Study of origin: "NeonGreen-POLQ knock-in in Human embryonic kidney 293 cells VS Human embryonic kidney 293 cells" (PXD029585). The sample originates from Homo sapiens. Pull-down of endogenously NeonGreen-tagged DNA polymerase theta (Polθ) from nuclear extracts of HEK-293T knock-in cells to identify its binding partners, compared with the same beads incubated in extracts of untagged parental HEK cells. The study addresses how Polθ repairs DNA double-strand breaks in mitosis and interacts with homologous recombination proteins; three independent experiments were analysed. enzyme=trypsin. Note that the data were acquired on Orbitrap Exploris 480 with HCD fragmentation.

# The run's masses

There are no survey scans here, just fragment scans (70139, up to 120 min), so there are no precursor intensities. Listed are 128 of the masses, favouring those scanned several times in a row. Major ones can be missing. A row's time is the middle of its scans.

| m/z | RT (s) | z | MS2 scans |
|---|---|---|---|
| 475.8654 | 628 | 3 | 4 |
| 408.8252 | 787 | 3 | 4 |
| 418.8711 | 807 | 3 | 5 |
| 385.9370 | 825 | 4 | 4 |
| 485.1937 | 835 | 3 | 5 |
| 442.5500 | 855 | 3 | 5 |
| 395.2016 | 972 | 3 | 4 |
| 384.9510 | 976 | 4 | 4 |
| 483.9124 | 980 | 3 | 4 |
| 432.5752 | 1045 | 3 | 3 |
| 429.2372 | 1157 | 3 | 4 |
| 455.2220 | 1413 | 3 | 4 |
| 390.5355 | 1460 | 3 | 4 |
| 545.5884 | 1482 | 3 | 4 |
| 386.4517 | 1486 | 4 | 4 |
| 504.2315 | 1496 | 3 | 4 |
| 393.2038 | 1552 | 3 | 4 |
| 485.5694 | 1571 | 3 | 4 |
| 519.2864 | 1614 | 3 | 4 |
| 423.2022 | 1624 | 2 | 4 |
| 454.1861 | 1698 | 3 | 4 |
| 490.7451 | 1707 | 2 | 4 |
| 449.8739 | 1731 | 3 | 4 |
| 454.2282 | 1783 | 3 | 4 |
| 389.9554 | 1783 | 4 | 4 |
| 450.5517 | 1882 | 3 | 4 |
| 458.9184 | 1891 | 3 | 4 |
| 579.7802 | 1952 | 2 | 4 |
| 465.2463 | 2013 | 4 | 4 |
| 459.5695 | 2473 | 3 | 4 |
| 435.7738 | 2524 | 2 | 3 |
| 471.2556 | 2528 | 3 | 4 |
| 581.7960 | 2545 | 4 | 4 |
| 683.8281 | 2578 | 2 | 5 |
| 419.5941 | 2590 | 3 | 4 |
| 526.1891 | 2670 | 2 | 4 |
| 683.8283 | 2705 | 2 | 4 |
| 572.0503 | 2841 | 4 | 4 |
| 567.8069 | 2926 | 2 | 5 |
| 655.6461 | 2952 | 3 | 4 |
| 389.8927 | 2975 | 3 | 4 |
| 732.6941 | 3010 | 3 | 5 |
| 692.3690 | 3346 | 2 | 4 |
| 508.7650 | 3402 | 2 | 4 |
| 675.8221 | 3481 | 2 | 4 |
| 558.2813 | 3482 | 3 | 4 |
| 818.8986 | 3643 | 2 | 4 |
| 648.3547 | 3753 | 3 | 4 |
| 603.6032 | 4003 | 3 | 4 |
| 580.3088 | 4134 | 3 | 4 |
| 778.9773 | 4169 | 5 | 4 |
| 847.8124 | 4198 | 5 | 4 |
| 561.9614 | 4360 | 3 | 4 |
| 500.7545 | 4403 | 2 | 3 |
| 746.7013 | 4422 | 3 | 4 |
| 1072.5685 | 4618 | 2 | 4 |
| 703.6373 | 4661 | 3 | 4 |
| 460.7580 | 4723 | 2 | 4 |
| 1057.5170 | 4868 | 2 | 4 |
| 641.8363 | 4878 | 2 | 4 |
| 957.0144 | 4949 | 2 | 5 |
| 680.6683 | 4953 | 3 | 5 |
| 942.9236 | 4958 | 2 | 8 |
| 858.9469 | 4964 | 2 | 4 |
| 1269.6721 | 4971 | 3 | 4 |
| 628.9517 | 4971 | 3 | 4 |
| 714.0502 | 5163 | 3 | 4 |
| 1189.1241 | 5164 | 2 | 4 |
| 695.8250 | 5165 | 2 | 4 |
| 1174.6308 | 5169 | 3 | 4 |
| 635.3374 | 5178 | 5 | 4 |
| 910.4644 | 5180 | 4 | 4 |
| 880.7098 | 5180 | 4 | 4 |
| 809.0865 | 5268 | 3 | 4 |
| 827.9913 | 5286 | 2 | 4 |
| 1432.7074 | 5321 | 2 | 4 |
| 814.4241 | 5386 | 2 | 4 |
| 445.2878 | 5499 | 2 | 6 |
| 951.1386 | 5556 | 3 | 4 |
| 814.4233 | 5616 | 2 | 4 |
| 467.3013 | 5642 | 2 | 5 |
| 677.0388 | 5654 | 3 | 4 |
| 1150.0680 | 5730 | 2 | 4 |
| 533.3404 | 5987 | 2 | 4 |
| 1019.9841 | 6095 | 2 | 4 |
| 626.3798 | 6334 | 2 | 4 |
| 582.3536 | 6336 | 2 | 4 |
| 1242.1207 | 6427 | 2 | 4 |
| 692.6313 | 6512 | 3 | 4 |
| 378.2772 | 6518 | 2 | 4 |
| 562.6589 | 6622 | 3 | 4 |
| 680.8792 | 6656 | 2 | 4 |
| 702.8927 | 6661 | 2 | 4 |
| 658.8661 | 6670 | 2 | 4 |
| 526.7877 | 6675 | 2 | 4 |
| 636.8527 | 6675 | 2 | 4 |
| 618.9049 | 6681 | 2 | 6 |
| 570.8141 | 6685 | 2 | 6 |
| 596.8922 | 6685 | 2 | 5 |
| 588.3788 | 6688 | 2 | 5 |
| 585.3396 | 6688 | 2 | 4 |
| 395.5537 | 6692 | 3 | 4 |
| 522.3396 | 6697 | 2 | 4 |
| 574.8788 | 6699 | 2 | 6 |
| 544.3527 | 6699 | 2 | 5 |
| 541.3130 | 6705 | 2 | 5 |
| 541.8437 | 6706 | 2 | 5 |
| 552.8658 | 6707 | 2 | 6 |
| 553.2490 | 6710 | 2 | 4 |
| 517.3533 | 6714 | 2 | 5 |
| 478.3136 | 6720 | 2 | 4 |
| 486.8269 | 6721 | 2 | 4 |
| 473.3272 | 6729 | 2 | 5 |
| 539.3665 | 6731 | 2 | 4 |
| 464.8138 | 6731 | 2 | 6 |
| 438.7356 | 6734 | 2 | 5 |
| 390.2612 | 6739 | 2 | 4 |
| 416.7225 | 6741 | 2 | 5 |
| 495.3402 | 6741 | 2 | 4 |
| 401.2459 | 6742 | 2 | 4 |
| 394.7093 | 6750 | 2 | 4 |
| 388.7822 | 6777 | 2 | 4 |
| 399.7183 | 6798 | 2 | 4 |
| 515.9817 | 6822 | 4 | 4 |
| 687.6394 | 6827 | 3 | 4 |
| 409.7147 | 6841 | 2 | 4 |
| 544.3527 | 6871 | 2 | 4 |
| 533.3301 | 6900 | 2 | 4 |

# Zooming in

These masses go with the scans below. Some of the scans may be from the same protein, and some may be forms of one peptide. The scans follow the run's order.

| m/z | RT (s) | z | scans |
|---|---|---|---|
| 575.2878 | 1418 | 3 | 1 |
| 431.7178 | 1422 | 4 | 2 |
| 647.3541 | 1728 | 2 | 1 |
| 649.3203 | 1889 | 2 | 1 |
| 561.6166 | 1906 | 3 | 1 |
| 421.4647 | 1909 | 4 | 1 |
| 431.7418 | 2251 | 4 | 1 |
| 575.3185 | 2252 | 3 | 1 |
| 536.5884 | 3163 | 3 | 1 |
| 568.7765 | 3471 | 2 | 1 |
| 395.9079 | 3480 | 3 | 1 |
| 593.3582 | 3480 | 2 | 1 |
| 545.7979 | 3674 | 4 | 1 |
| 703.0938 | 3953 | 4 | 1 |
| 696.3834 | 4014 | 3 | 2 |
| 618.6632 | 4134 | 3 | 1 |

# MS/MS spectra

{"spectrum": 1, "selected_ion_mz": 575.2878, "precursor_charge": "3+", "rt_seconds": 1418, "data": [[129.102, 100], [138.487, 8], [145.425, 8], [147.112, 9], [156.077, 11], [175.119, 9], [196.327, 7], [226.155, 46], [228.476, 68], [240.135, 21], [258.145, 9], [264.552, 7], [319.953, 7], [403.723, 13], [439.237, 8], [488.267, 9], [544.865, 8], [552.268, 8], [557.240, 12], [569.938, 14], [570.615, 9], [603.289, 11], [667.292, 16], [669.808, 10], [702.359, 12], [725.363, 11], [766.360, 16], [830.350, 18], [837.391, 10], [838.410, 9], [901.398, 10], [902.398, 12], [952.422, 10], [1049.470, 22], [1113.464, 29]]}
Interpretation: KEKPKPDAYDMM[Oxidation]VR (prob. 55%); or KEKPKPDAYDM[Oxidation]MVR (prob. 40%)
These differ only in where the modification sits.
Ion assignments (top candidate):
y1: 175.119
b2-H2O: 240.135
b2: 258.145
b7-NH3^2+: 403.723
b8-NH3^2+: 439.237
y4-CH4SO: 488.267
y4: 552.268
y9^2+: 557.240
y5-CH4SO: 603.289
y5: 667.292
y11^2+: 669.808
b13-H2O^2+: 766.360
y6: 830.350
y7-CH4SO: 837.391
y7: 901.398
y8-CH4SO: 952.422
y9-CH4SO: 1049.470
y9: 1113.464

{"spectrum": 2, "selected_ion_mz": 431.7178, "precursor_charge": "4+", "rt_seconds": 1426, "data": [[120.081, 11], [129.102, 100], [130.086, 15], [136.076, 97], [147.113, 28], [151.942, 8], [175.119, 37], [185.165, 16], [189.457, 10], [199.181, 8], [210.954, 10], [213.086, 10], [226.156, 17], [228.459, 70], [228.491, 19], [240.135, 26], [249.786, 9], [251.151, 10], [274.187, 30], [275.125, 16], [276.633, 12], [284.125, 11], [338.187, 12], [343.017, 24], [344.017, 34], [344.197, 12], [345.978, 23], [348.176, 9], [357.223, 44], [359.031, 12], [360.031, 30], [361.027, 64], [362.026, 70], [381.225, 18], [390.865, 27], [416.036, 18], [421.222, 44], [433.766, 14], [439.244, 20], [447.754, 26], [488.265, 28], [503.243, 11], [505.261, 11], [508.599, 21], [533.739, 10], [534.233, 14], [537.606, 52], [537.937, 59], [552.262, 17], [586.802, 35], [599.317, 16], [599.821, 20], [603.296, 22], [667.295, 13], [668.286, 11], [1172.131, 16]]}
Interpretation: KEKPKPDAYDMM[Oxidation]VR (prob. 85%)
Ion assignments:
Imm-Y: 136.076
y1: 175.119
b2-H2O: 240.135
y2: 274.187
y4^2+: 276.633
int PDA: 284.125
y3-CH4SO: 357.223
y3: 421.222
b8-NH3^2+: 439.244
b8^2+: 447.754
y4-CH4SO: 488.265
y4: 552.262
b10^2+: 586.802
y5-CH4SO: 603.296
y5: 667.295

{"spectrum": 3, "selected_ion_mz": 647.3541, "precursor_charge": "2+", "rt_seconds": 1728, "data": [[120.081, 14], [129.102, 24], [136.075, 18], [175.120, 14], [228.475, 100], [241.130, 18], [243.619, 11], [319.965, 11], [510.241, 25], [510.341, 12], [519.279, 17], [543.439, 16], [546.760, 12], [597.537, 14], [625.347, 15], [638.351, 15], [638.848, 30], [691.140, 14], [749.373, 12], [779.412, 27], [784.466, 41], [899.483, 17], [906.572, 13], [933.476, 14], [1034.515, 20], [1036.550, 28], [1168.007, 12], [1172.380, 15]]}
Interpretation: TRHDVGLPGVSR (prob. 99%)
Ion assignments:
y1: 175.120
b2-NH3: 241.130
b4: 510.241
prec-H2O^2+: 638.351
prec-NH3^2+: 638.848
b7: 779.412
y8: 784.466
y9: 899.483
b9: 933.476
y10: 1036.550

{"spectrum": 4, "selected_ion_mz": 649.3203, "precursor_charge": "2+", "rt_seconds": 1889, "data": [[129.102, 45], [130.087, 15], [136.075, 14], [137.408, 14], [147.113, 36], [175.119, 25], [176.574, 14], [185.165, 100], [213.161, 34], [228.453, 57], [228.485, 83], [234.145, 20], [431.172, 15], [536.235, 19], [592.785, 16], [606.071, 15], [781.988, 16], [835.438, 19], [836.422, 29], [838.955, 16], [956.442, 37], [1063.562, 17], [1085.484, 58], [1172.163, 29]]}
Interpretation: unknown

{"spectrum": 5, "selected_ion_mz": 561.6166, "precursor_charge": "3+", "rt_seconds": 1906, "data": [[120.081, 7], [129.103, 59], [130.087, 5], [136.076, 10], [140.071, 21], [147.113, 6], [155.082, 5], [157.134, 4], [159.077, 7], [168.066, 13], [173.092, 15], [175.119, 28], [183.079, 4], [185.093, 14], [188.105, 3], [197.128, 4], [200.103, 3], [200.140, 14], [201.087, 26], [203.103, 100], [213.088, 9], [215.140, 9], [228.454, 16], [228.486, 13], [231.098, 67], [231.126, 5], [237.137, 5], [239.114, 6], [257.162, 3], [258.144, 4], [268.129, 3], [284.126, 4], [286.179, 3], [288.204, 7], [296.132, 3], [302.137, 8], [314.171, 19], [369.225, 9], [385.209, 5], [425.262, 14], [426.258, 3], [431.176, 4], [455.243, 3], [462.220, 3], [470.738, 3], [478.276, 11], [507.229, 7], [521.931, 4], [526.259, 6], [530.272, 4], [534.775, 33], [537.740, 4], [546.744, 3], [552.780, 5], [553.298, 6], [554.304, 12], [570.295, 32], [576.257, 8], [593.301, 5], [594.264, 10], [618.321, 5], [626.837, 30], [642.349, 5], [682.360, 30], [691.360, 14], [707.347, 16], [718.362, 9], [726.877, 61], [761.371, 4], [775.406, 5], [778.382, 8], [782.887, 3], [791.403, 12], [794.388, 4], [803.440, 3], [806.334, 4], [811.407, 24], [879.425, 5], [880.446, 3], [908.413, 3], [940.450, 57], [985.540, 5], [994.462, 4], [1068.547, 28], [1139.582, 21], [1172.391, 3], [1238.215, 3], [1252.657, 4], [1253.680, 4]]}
Interpretation: TEAELAKEEQEHLR (prob. 99%)
Ion assignments:
int EA-CO: 173.092
y1: 175.119
int EA-H2O: 183.079
int AK: 200.140
int EA: 201.087
a2: 203.103
b2-H2O: 213.088
b2: 231.098
int KE: 258.144
b3-H2O: 284.126
y2: 288.204
b3: 302.137
int AEL: 314.171
int AELA: 385.209
y3: 425.262
b4: 431.176
y7-NH3^2+: 462.220
y8^2+: 534.775
y4: 554.304
y9^2+: 570.295
y10-NH3^2+: 618.321
y10^2+: 626.837
y5: 682.360
y11^2+: 691.360
y12-NH3^2+: 718.362
y12^2+: 726.877
y13-NH3^2+: 782.887
y13^2+: 791.403
y6-NH3: 794.388
y6: 811.407
y7: 940.450
y8: 1068.547
y9: 1139.582
y10: 1252.657
Apparently also in the isolation window: HTGPNSPDTANDGFVR (3+), giving b2 239.114, y4 478.276, b5 507.229, y5 593.301, b6 594.264, y6 707.347, y7 778.382, y9 994.462

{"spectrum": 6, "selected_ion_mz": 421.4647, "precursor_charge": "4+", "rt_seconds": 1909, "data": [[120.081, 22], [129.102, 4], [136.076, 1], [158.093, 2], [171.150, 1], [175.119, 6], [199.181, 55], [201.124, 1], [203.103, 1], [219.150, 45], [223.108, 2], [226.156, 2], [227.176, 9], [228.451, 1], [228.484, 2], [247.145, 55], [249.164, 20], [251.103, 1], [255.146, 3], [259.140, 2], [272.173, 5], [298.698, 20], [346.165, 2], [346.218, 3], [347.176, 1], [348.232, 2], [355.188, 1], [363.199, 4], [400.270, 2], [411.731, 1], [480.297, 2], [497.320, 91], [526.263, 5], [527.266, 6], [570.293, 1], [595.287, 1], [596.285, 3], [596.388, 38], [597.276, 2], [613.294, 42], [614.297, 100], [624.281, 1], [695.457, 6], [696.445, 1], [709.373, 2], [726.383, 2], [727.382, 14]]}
Interpretation: TEAELAKEEQEHLR (prob. 60%)
Ion assignments:
y1-NH3: 158.093
y1: 175.119
a2: 203.103
b7-H2O^2+: 363.199
y8-NH3^2+: 526.263
y9^2+: 570.293
Apparently also in the isolation window: FVVPKPR (2+), giving b2 247.145, y2 272.173, y3 400.270, y4 497.320, y5 596.388, y6 695.457

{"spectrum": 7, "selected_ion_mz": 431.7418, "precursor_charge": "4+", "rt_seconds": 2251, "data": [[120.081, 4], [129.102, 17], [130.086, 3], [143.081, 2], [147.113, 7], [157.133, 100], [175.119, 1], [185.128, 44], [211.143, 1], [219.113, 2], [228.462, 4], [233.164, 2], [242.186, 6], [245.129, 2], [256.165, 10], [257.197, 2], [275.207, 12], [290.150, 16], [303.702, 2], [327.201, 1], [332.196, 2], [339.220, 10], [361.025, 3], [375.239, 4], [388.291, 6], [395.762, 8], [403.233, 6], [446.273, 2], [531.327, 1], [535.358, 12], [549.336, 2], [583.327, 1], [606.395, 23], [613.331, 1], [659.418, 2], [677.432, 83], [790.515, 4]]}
Interpretation: LKEAGNINTSLHTLGR (prob. 90%)
Ion assignments:
y1: 175.119
b2: 242.186
y4: 446.273
y5: 583.327
b6: 613.331
Apparently also in the isolation window: ALAAFLKK (2+), giving y1 147.113, b2 185.128, b3 256.165, y2 275.207, b4 327.201, y3 388.291, y4 535.358, y5 606.395, y6 677.432, y7 790.515

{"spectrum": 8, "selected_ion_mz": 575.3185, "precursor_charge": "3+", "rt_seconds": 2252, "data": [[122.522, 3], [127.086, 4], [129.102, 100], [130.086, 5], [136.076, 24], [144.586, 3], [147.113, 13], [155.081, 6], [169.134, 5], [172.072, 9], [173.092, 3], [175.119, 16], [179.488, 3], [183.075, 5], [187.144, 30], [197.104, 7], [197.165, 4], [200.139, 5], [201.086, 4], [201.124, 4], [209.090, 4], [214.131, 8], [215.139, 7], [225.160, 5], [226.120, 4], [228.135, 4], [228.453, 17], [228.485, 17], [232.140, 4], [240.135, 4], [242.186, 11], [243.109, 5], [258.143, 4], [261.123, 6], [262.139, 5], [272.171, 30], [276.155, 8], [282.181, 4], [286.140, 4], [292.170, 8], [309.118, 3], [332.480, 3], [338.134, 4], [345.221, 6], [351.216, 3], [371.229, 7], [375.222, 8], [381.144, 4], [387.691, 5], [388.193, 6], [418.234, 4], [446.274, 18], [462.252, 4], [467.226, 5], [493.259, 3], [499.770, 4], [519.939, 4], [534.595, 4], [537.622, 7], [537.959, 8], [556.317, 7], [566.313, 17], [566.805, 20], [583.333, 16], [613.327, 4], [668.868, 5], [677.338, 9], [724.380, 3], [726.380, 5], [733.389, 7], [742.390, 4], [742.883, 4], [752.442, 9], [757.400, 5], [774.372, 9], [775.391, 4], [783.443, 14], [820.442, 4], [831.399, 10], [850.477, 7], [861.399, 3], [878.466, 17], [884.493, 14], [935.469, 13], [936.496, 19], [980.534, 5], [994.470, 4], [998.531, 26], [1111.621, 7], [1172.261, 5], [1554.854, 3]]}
Same neutral mass as scan 7, in a different charge state and at about the same time. Recurring here: scan 7's b2, b6, y1, y4 and y5.
Interpretation: LKEAGNINTSLHTLGR (prob. 99%)
Ion assignments:
y1: 175.119
y2-H2O: 214.131
b2-NH3: 225.160
y2: 232.140
b2: 242.186
int AGN: 243.109
y5^2+: 292.170
y3: 345.221
b3: 371.229
y4: 446.274
b9-H2O^2+: 462.252
y9^2+: 499.770
y15^3+: 537.622
y15^3+ isotope: 537.959
y10^2+: 556.317
y5-NH3: 566.313
y5: 583.333
b6: 613.327
y7: 783.443
y8: 884.493
y9-H2O: 980.534
y9: 998.531
y10: 1111.621

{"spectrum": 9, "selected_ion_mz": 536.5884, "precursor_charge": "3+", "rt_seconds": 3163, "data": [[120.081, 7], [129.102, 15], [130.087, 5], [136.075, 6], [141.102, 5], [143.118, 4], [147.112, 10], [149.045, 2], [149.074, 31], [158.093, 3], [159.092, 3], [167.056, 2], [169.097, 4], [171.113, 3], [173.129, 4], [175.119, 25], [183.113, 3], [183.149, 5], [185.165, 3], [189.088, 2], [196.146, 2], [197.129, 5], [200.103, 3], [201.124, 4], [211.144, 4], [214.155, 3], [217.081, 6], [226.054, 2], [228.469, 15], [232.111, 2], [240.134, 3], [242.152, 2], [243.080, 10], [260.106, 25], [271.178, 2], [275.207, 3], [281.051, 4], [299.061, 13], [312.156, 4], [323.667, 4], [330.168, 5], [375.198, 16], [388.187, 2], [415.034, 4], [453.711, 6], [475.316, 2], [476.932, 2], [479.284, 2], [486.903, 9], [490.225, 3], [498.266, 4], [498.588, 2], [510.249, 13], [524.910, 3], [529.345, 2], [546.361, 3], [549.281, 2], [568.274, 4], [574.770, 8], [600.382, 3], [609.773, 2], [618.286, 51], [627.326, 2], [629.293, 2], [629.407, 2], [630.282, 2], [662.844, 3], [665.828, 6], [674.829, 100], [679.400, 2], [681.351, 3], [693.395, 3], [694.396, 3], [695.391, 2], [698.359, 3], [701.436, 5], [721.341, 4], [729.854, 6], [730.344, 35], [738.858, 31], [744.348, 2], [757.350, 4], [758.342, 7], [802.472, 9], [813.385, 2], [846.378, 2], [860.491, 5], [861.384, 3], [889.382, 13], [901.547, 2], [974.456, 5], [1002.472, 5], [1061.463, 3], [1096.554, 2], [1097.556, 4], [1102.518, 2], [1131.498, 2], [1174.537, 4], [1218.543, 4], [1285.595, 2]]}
Interpretation: MQLSEIMERDAER (prob. 99%)
Ion assignments:
y1-NH3: 158.093
int LS-CO: 173.129
y1: 175.119
int LS-H2O: 183.113
int SE-CO: 189.088
int LS: 201.124
int QL-CO: 214.155
int SE: 217.081
a2: 232.111
int QL: 242.152
b2-NH3: 243.080
b2: 260.106
int LSE-H2O: 312.156
y5^2+: 323.667
int LSE: 330.168
y3: 375.198
y6^2+: 388.187
y7^2+: 453.711
y4: 490.225
y8^2+: 510.249
y9^2+: 574.770
y10-NH3^2+: 609.773
y10^2+: 618.286
y5-NH3: 629.293
y11-H2O^2+: 665.828
y11^2+: 674.829
y12-H2O^2+: 729.854
y12-NH3^2+: 730.344
y12^2+: 738.858
y6-NH3: 758.342
y7-NH3: 889.382
y8-NH3: 1002.472
y9-NH3: 1131.498
y10-NH3: 1218.543

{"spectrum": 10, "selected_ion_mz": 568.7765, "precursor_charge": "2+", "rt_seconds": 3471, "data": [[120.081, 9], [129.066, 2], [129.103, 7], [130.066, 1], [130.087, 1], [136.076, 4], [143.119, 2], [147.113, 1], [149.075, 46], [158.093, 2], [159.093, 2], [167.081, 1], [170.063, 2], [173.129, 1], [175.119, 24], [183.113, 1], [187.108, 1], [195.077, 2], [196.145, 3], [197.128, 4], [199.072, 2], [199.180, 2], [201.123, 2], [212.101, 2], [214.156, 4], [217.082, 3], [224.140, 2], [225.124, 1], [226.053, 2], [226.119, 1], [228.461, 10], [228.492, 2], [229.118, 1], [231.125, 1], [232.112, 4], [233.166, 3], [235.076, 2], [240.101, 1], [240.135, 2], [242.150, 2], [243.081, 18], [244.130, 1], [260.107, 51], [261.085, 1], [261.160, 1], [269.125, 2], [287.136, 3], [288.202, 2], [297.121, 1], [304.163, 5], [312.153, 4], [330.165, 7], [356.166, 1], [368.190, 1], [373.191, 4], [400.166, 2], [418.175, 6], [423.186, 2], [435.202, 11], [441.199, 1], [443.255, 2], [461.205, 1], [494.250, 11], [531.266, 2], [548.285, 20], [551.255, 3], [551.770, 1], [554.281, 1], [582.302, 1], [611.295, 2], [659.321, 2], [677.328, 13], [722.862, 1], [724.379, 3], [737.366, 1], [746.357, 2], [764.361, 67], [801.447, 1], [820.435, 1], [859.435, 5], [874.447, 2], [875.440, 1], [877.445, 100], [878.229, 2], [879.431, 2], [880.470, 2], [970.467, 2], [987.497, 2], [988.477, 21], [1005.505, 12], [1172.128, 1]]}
Interpretation: MQLSEIMER (prob. 99%)
Ion assignments:
y1-NH3: 158.093
int LS-CO: 173.129
y1: 175.119
int LS-H2O: 183.113
int SE-H2O: 199.072
int LS: 201.123
int QL-CO: 214.156
int SE: 217.082
a2: 232.112
int QL: 242.150
b2-NH3: 243.081
b2: 260.107
y2-NH3: 287.136
y2: 304.163
y5-H2O^2+: 330.165
b3-NH3: 356.166
b3: 373.191
y3-NH3: 418.175
y3: 435.202
int SEIM: 461.205
y8-H2O^2+: 494.250
y4: 548.285
y5-H2O: 659.321
y5: 677.328
y6-H2O: 746.357
y6: 764.361
y7-H2O: 859.435
y7: 877.445
y8-H2O: 987.497
y8-NH3: 988.477
y8: 1005.505

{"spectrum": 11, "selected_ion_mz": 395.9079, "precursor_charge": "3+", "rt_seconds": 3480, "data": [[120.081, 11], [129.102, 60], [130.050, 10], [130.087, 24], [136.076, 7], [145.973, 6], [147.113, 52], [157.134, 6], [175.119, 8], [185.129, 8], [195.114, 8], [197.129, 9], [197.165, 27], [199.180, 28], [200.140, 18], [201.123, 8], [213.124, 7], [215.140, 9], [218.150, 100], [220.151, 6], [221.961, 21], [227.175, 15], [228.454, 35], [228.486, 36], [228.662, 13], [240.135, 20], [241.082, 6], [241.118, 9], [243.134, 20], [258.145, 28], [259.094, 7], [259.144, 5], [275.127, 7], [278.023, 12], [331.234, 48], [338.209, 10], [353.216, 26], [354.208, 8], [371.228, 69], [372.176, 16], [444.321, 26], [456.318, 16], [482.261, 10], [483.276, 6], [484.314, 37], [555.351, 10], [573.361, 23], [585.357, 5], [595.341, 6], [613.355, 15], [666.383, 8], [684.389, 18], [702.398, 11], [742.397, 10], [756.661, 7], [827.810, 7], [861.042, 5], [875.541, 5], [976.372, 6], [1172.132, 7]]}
Interpretation: KELIEELIAK (prob. 99%)
Ion assignments:
y1-H2O: 129.102
y1-NH3: 130.087
y1: 147.113
int IA-CO: 157.134
int IA: 185.129
int LI-CO: 199.180
y2-H2O: 200.140
y2-NH3: 201.123
int EL-CO: 215.140
y2: 218.150
int LI: 227.175
b2-H2O: 240.135
int EE-H2O: 241.082
b2-NH3: 241.118
int EL: 243.134
b2: 258.145
int EE: 259.094
y3: 331.234
b3-H2O: 353.216
b3: 371.228
int IEE: 372.176
y4: 444.321
a4: 456.318
b4: 484.314
y5-H2O: 555.351
y5: 573.361
a5: 585.357
b5-H2O: 595.341
b5: 613.355
y6-H2O: 684.389
y6: 702.398
b6: 742.397

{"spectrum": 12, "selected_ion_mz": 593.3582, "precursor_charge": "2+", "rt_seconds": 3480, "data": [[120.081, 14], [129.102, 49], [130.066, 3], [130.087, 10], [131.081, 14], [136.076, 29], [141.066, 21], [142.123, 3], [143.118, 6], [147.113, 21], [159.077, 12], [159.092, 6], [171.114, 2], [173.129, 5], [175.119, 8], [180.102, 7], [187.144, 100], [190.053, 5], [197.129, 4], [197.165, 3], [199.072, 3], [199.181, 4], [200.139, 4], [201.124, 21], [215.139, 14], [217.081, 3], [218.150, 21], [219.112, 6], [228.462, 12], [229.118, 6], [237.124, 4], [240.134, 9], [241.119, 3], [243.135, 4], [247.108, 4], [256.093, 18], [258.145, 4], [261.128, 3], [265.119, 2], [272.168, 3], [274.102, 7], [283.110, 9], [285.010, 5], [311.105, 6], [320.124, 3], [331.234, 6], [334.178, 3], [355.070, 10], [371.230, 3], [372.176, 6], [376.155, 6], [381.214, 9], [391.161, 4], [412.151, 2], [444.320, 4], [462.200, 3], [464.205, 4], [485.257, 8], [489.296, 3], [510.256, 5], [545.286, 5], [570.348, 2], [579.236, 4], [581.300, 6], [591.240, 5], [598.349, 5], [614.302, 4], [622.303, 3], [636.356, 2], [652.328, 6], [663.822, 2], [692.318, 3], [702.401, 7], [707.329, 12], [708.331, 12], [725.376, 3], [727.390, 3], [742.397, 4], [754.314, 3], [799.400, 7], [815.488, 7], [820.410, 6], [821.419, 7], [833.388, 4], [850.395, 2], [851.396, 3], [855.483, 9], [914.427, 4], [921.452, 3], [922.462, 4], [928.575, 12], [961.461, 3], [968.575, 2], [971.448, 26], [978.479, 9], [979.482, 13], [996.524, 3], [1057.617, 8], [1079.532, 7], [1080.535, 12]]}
The same neutral mass as scan 11, at another charge and at about the same time. Shared peaks include that scan's b2, b3, b6, y1, y2, y3, y4 and y6.
Interpretation: KELIEELIAK (prob. 99%)
Ion assignments:
y1-H2O: 129.102
y1-NH3: 130.087
y1: 147.113
y2-H2O: 200.139
y2-NH3: 201.124
y2: 218.150
b2-H2O: 240.134
b2-NH3: 241.119
b2: 258.145
y3: 331.234
b3: 371.230
y4: 444.320
y6: 702.401
b6-NH3: 725.376
b6: 742.397
y7: 815.488
b7: 855.483
y8: 928.575
b8: 968.575
y9: 1057.617
Apparently also in the isolation window: GTDIM[Oxidation]YTGTLDCWRK (3+), giving b2 159.077, b3 274.102, y3 489.296, y5 707.329, y6 820.410, y8 978.479, y9 1079.532

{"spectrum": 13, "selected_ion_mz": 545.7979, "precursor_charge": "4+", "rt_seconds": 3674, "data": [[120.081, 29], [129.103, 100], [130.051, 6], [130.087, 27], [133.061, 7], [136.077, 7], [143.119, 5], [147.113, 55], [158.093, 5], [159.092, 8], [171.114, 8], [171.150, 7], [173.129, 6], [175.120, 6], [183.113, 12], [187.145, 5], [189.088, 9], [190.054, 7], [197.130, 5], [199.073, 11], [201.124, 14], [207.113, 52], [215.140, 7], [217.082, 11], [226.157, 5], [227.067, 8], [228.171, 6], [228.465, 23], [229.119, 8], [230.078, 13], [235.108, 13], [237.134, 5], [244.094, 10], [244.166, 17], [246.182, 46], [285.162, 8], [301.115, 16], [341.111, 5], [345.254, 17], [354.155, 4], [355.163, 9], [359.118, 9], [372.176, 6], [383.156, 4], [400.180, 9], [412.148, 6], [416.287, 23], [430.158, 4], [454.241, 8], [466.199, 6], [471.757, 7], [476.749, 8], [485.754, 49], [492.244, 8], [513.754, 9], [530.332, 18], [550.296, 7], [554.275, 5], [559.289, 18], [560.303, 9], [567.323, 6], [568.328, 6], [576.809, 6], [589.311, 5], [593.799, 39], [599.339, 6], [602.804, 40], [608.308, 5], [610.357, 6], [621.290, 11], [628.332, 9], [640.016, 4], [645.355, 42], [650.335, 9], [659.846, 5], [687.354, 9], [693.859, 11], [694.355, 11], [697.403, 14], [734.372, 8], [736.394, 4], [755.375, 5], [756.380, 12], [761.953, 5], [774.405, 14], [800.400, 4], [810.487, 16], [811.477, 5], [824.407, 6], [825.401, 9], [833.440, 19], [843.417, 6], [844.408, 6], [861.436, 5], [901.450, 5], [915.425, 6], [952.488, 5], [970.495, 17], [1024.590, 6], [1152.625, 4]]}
Interpretation: LDQDWKEIQTLLSHKTPK (prob. 90%)
Ion assignments:
y1-H2O: 129.103
y1-NH3: 130.087
y1: 147.113
Imm-W: 159.092
a2: 201.124
y2-H2O: 226.157
b2: 229.119
y2: 244.166
y10-NH3^2+: 568.328
y6: 697.403
y13^2+: 761.953
y7: 810.487
b7: 915.425
Apparently also in the isolation window: SFKEEIVHFSISEDNAVVK (4+), giving b2 235.108, y2 246.182, y4 416.287, b4 492.244, y5 530.332, b5 621.290, y6 645.355, b6 734.372, y7 774.405, b7 833.440, y8 861.436, b8 970.495

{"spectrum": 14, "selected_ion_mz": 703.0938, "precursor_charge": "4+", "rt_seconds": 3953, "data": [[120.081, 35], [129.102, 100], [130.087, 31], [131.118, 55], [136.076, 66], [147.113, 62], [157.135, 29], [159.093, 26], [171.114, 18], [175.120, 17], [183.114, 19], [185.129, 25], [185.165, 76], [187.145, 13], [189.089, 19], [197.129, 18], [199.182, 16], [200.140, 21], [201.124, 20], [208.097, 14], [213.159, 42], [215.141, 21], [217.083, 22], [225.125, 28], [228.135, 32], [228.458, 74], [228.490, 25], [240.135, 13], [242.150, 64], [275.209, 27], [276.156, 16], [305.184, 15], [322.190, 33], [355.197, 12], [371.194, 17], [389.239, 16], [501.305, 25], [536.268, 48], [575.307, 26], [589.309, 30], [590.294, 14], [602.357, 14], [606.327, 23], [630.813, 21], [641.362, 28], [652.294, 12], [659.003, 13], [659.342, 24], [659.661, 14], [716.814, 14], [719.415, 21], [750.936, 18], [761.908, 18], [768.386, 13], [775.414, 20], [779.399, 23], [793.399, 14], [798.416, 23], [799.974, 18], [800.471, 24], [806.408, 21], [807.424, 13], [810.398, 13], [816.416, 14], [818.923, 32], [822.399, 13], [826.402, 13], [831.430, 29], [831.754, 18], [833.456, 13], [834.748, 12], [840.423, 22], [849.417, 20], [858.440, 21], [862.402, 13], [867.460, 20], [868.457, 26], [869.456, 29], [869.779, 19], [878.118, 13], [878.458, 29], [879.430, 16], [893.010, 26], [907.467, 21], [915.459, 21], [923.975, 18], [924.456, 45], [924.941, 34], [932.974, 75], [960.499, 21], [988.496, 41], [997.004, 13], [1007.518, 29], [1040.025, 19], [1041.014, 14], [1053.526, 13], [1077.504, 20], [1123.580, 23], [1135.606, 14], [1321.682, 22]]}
Interpretation: KSIYNLNEDEELTHYGQSLADIEK (prob. 99%)
Ion assignments:
y1-H2O: 129.102
y1-NH3: 130.087
Imm-Y: 136.076
y1: 147.113
y2: 276.156
y3: 389.239
y5: 575.307
b5-NH3: 589.309
b5: 606.327
y11^2+: 630.813
b6: 719.415
y7: 775.414
y14-H2O^2+: 793.399
b7-NH3: 816.416
b7: 833.456
y9: 960.499
b9: 1077.504
y10: 1123.580

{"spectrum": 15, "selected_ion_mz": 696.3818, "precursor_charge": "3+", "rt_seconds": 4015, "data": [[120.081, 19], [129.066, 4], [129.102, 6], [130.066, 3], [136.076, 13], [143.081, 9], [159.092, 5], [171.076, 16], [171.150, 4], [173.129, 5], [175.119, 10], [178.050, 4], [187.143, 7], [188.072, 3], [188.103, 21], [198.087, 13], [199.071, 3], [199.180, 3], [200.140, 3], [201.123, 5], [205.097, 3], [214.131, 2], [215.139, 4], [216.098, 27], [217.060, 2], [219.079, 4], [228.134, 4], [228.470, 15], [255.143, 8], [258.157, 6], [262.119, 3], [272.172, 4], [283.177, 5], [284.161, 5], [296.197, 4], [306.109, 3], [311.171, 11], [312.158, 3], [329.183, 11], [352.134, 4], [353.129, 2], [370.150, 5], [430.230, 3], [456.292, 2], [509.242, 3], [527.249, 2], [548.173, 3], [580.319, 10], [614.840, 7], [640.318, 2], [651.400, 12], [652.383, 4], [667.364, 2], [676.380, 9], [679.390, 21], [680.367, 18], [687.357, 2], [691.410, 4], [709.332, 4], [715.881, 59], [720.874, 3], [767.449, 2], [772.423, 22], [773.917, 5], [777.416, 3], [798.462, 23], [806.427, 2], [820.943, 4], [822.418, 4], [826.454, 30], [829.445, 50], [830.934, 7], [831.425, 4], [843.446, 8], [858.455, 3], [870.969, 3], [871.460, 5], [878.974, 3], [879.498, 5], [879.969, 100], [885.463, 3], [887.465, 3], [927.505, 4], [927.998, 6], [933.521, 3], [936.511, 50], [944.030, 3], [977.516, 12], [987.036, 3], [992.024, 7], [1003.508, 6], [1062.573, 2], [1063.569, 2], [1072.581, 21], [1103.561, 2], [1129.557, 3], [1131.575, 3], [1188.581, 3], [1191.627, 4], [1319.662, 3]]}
Interpretation: LSLLNGGLQEEELSTSLKR (prob. 90%)
Ion assignments:
a2: 173.129
y1: 175.119
y3-NH3^2+: 200.140
b2: 201.123
b3-H2O: 296.197
y6: 691.410
y14^2+: 773.917
y15-NH3^2+: 822.418
y15^2+: 830.934
y16-NH3^2+: 878.974
b9-NH3: 879.498
y16^2+: 887.465
y8: 933.521
y17^2+: 944.030
y9: 1062.573
y9 isotope: 1063.569
y10: 1191.627
y11: 1319.662
Apparently also in the isolation window: NTLTNIAMRPGLEGYALPR (3+), giving b2 216.098, y2 272.172, b3 329.183, b4 430.230, y4 456.292, y6 676.380, y10 1072.581

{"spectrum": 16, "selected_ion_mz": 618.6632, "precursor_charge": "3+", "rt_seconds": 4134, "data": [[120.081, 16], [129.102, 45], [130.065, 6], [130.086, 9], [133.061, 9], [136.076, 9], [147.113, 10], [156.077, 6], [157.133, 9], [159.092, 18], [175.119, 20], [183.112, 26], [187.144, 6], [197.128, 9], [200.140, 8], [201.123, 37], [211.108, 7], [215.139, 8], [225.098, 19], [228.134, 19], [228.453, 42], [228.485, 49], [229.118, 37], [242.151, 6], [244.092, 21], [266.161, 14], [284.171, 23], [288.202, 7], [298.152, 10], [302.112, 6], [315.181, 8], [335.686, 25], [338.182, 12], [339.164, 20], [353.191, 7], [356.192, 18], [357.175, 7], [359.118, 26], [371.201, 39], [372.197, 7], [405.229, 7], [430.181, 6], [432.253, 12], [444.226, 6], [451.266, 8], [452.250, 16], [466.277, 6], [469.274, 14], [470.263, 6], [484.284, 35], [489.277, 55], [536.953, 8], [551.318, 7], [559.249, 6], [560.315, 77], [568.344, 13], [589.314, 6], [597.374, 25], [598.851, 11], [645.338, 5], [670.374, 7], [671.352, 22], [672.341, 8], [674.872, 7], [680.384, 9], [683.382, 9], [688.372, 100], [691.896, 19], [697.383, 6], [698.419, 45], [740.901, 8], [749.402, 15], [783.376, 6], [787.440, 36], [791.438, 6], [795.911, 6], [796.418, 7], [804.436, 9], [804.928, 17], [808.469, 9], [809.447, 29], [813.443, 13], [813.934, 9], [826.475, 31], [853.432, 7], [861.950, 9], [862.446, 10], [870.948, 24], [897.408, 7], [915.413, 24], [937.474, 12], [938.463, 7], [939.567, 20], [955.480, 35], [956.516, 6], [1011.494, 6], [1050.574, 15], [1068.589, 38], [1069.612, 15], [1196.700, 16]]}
Against scan 13, the neutral mass is about 326.19 Da lighter. The peaks in common include scan 13's b2, b7 and y1. Shifted by that mass, divided by the ion's charge: that scan's y6 to 371.201 (y3 here), y7 to 484.284 (y4 here), y13^2+ to 598.851 (y10^2+ here).
Interpretation: LDQDWKEIQTLLSHK (prob. 99%)
Ion assignments:
y1-H2O: 129.102
y1-NH3: 130.086
y1: 147.113
Imm-W: 159.092
a2: 201.123
b2-H2O: 211.108
b2: 229.118
y2-H2O: 266.161
y2: 284.171
int LSH: 338.182
b3-H2O: 339.164
y3-H2O: 353.191
b3: 357.175
int DQD: 359.118
y3: 371.201
y7-NH3^2+: 405.229
int WKE: 444.226
int LLSH: 451.266
y4-H2O: 466.277
y4: 484.284
int DWKE: 559.249
y5: 597.374
y10^2+: 598.851
y11-NH3^2+: 683.382
y11^2+: 691.896
y6: 698.419
y12-NH3^2+: 740.901
y12^2+: 749.402
y13-H2O^2+: 804.436
y13-NH3^2+: 804.928
y7-H2O: 808.469
y7-NH3: 809.447
y13^2+: 813.443
y7: 826.475
y14-H2O^2+: 861.950
y14-NH3^2+: 862.446
y14^2+: 870.948
b7-H2O: 897.408
b7: 915.413
y8: 939.567
b8-NH3: 1011.494
y9-H2O: 1050.574
y9: 1068.589
y10: 1196.700

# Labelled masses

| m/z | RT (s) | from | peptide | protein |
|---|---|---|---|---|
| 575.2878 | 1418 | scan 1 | KEKPKPDAYDMM[Oxidation]VR (site uncertain) | NOP14 |
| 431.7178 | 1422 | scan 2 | KEKPKPDAYDMM[Oxidation]VR | NOP14 |
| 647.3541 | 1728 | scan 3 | TRHDVGLPGVSR | NOP14 |
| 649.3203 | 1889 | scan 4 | no label | - |
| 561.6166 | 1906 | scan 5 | TEAELAKEEQEHLR | NOP14 |
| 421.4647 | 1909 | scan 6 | TEAELAKEEQEHLR (uncertain) | NOP14, if the peptide is right |
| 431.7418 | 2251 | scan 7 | LKEAGNINTSLHTLGR | KIF20A |
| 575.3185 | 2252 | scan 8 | LKEAGNINTSLHTLGR | KIF20A |
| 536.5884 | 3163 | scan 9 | MQLSEIMERDAER | NOP14 |
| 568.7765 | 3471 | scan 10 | MQLSEIMER | NOP14 |
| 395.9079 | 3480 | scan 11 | KELIEELIAK | NOP14 |
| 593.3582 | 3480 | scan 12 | KELIEELIAK | NOP14 |
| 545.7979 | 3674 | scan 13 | LDQDWKEIQTLLSHKTPK | NOP14 |
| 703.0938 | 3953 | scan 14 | KSIYNLNEDEELTHYGQSLADIEK | NOP14 |
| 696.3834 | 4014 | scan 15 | LSLLNGGLQEEELSTSLKR | KIF20A |
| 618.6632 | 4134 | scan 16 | LDQDWKEIQTLLSHK | NOP14 |

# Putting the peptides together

- Scans 1, 2, 3, 5, 9, 10, 11, 12, 13, 14 and 16: 9 peptides of Nucleolar protein 14 (NOP14, P78316). These scans cover residues 48-59, 116-139, 190-199, 221-238, 245-258, 274-287 and 817-829 of its 857 residues. Scan 6 may belong here too.
- Scans 7, 8 and 15: 2 peptides of Kinesin-like protein KIF20A (KIF20A, O95235). These scans cover residues 225-243 and 424-439 of its 890 residues.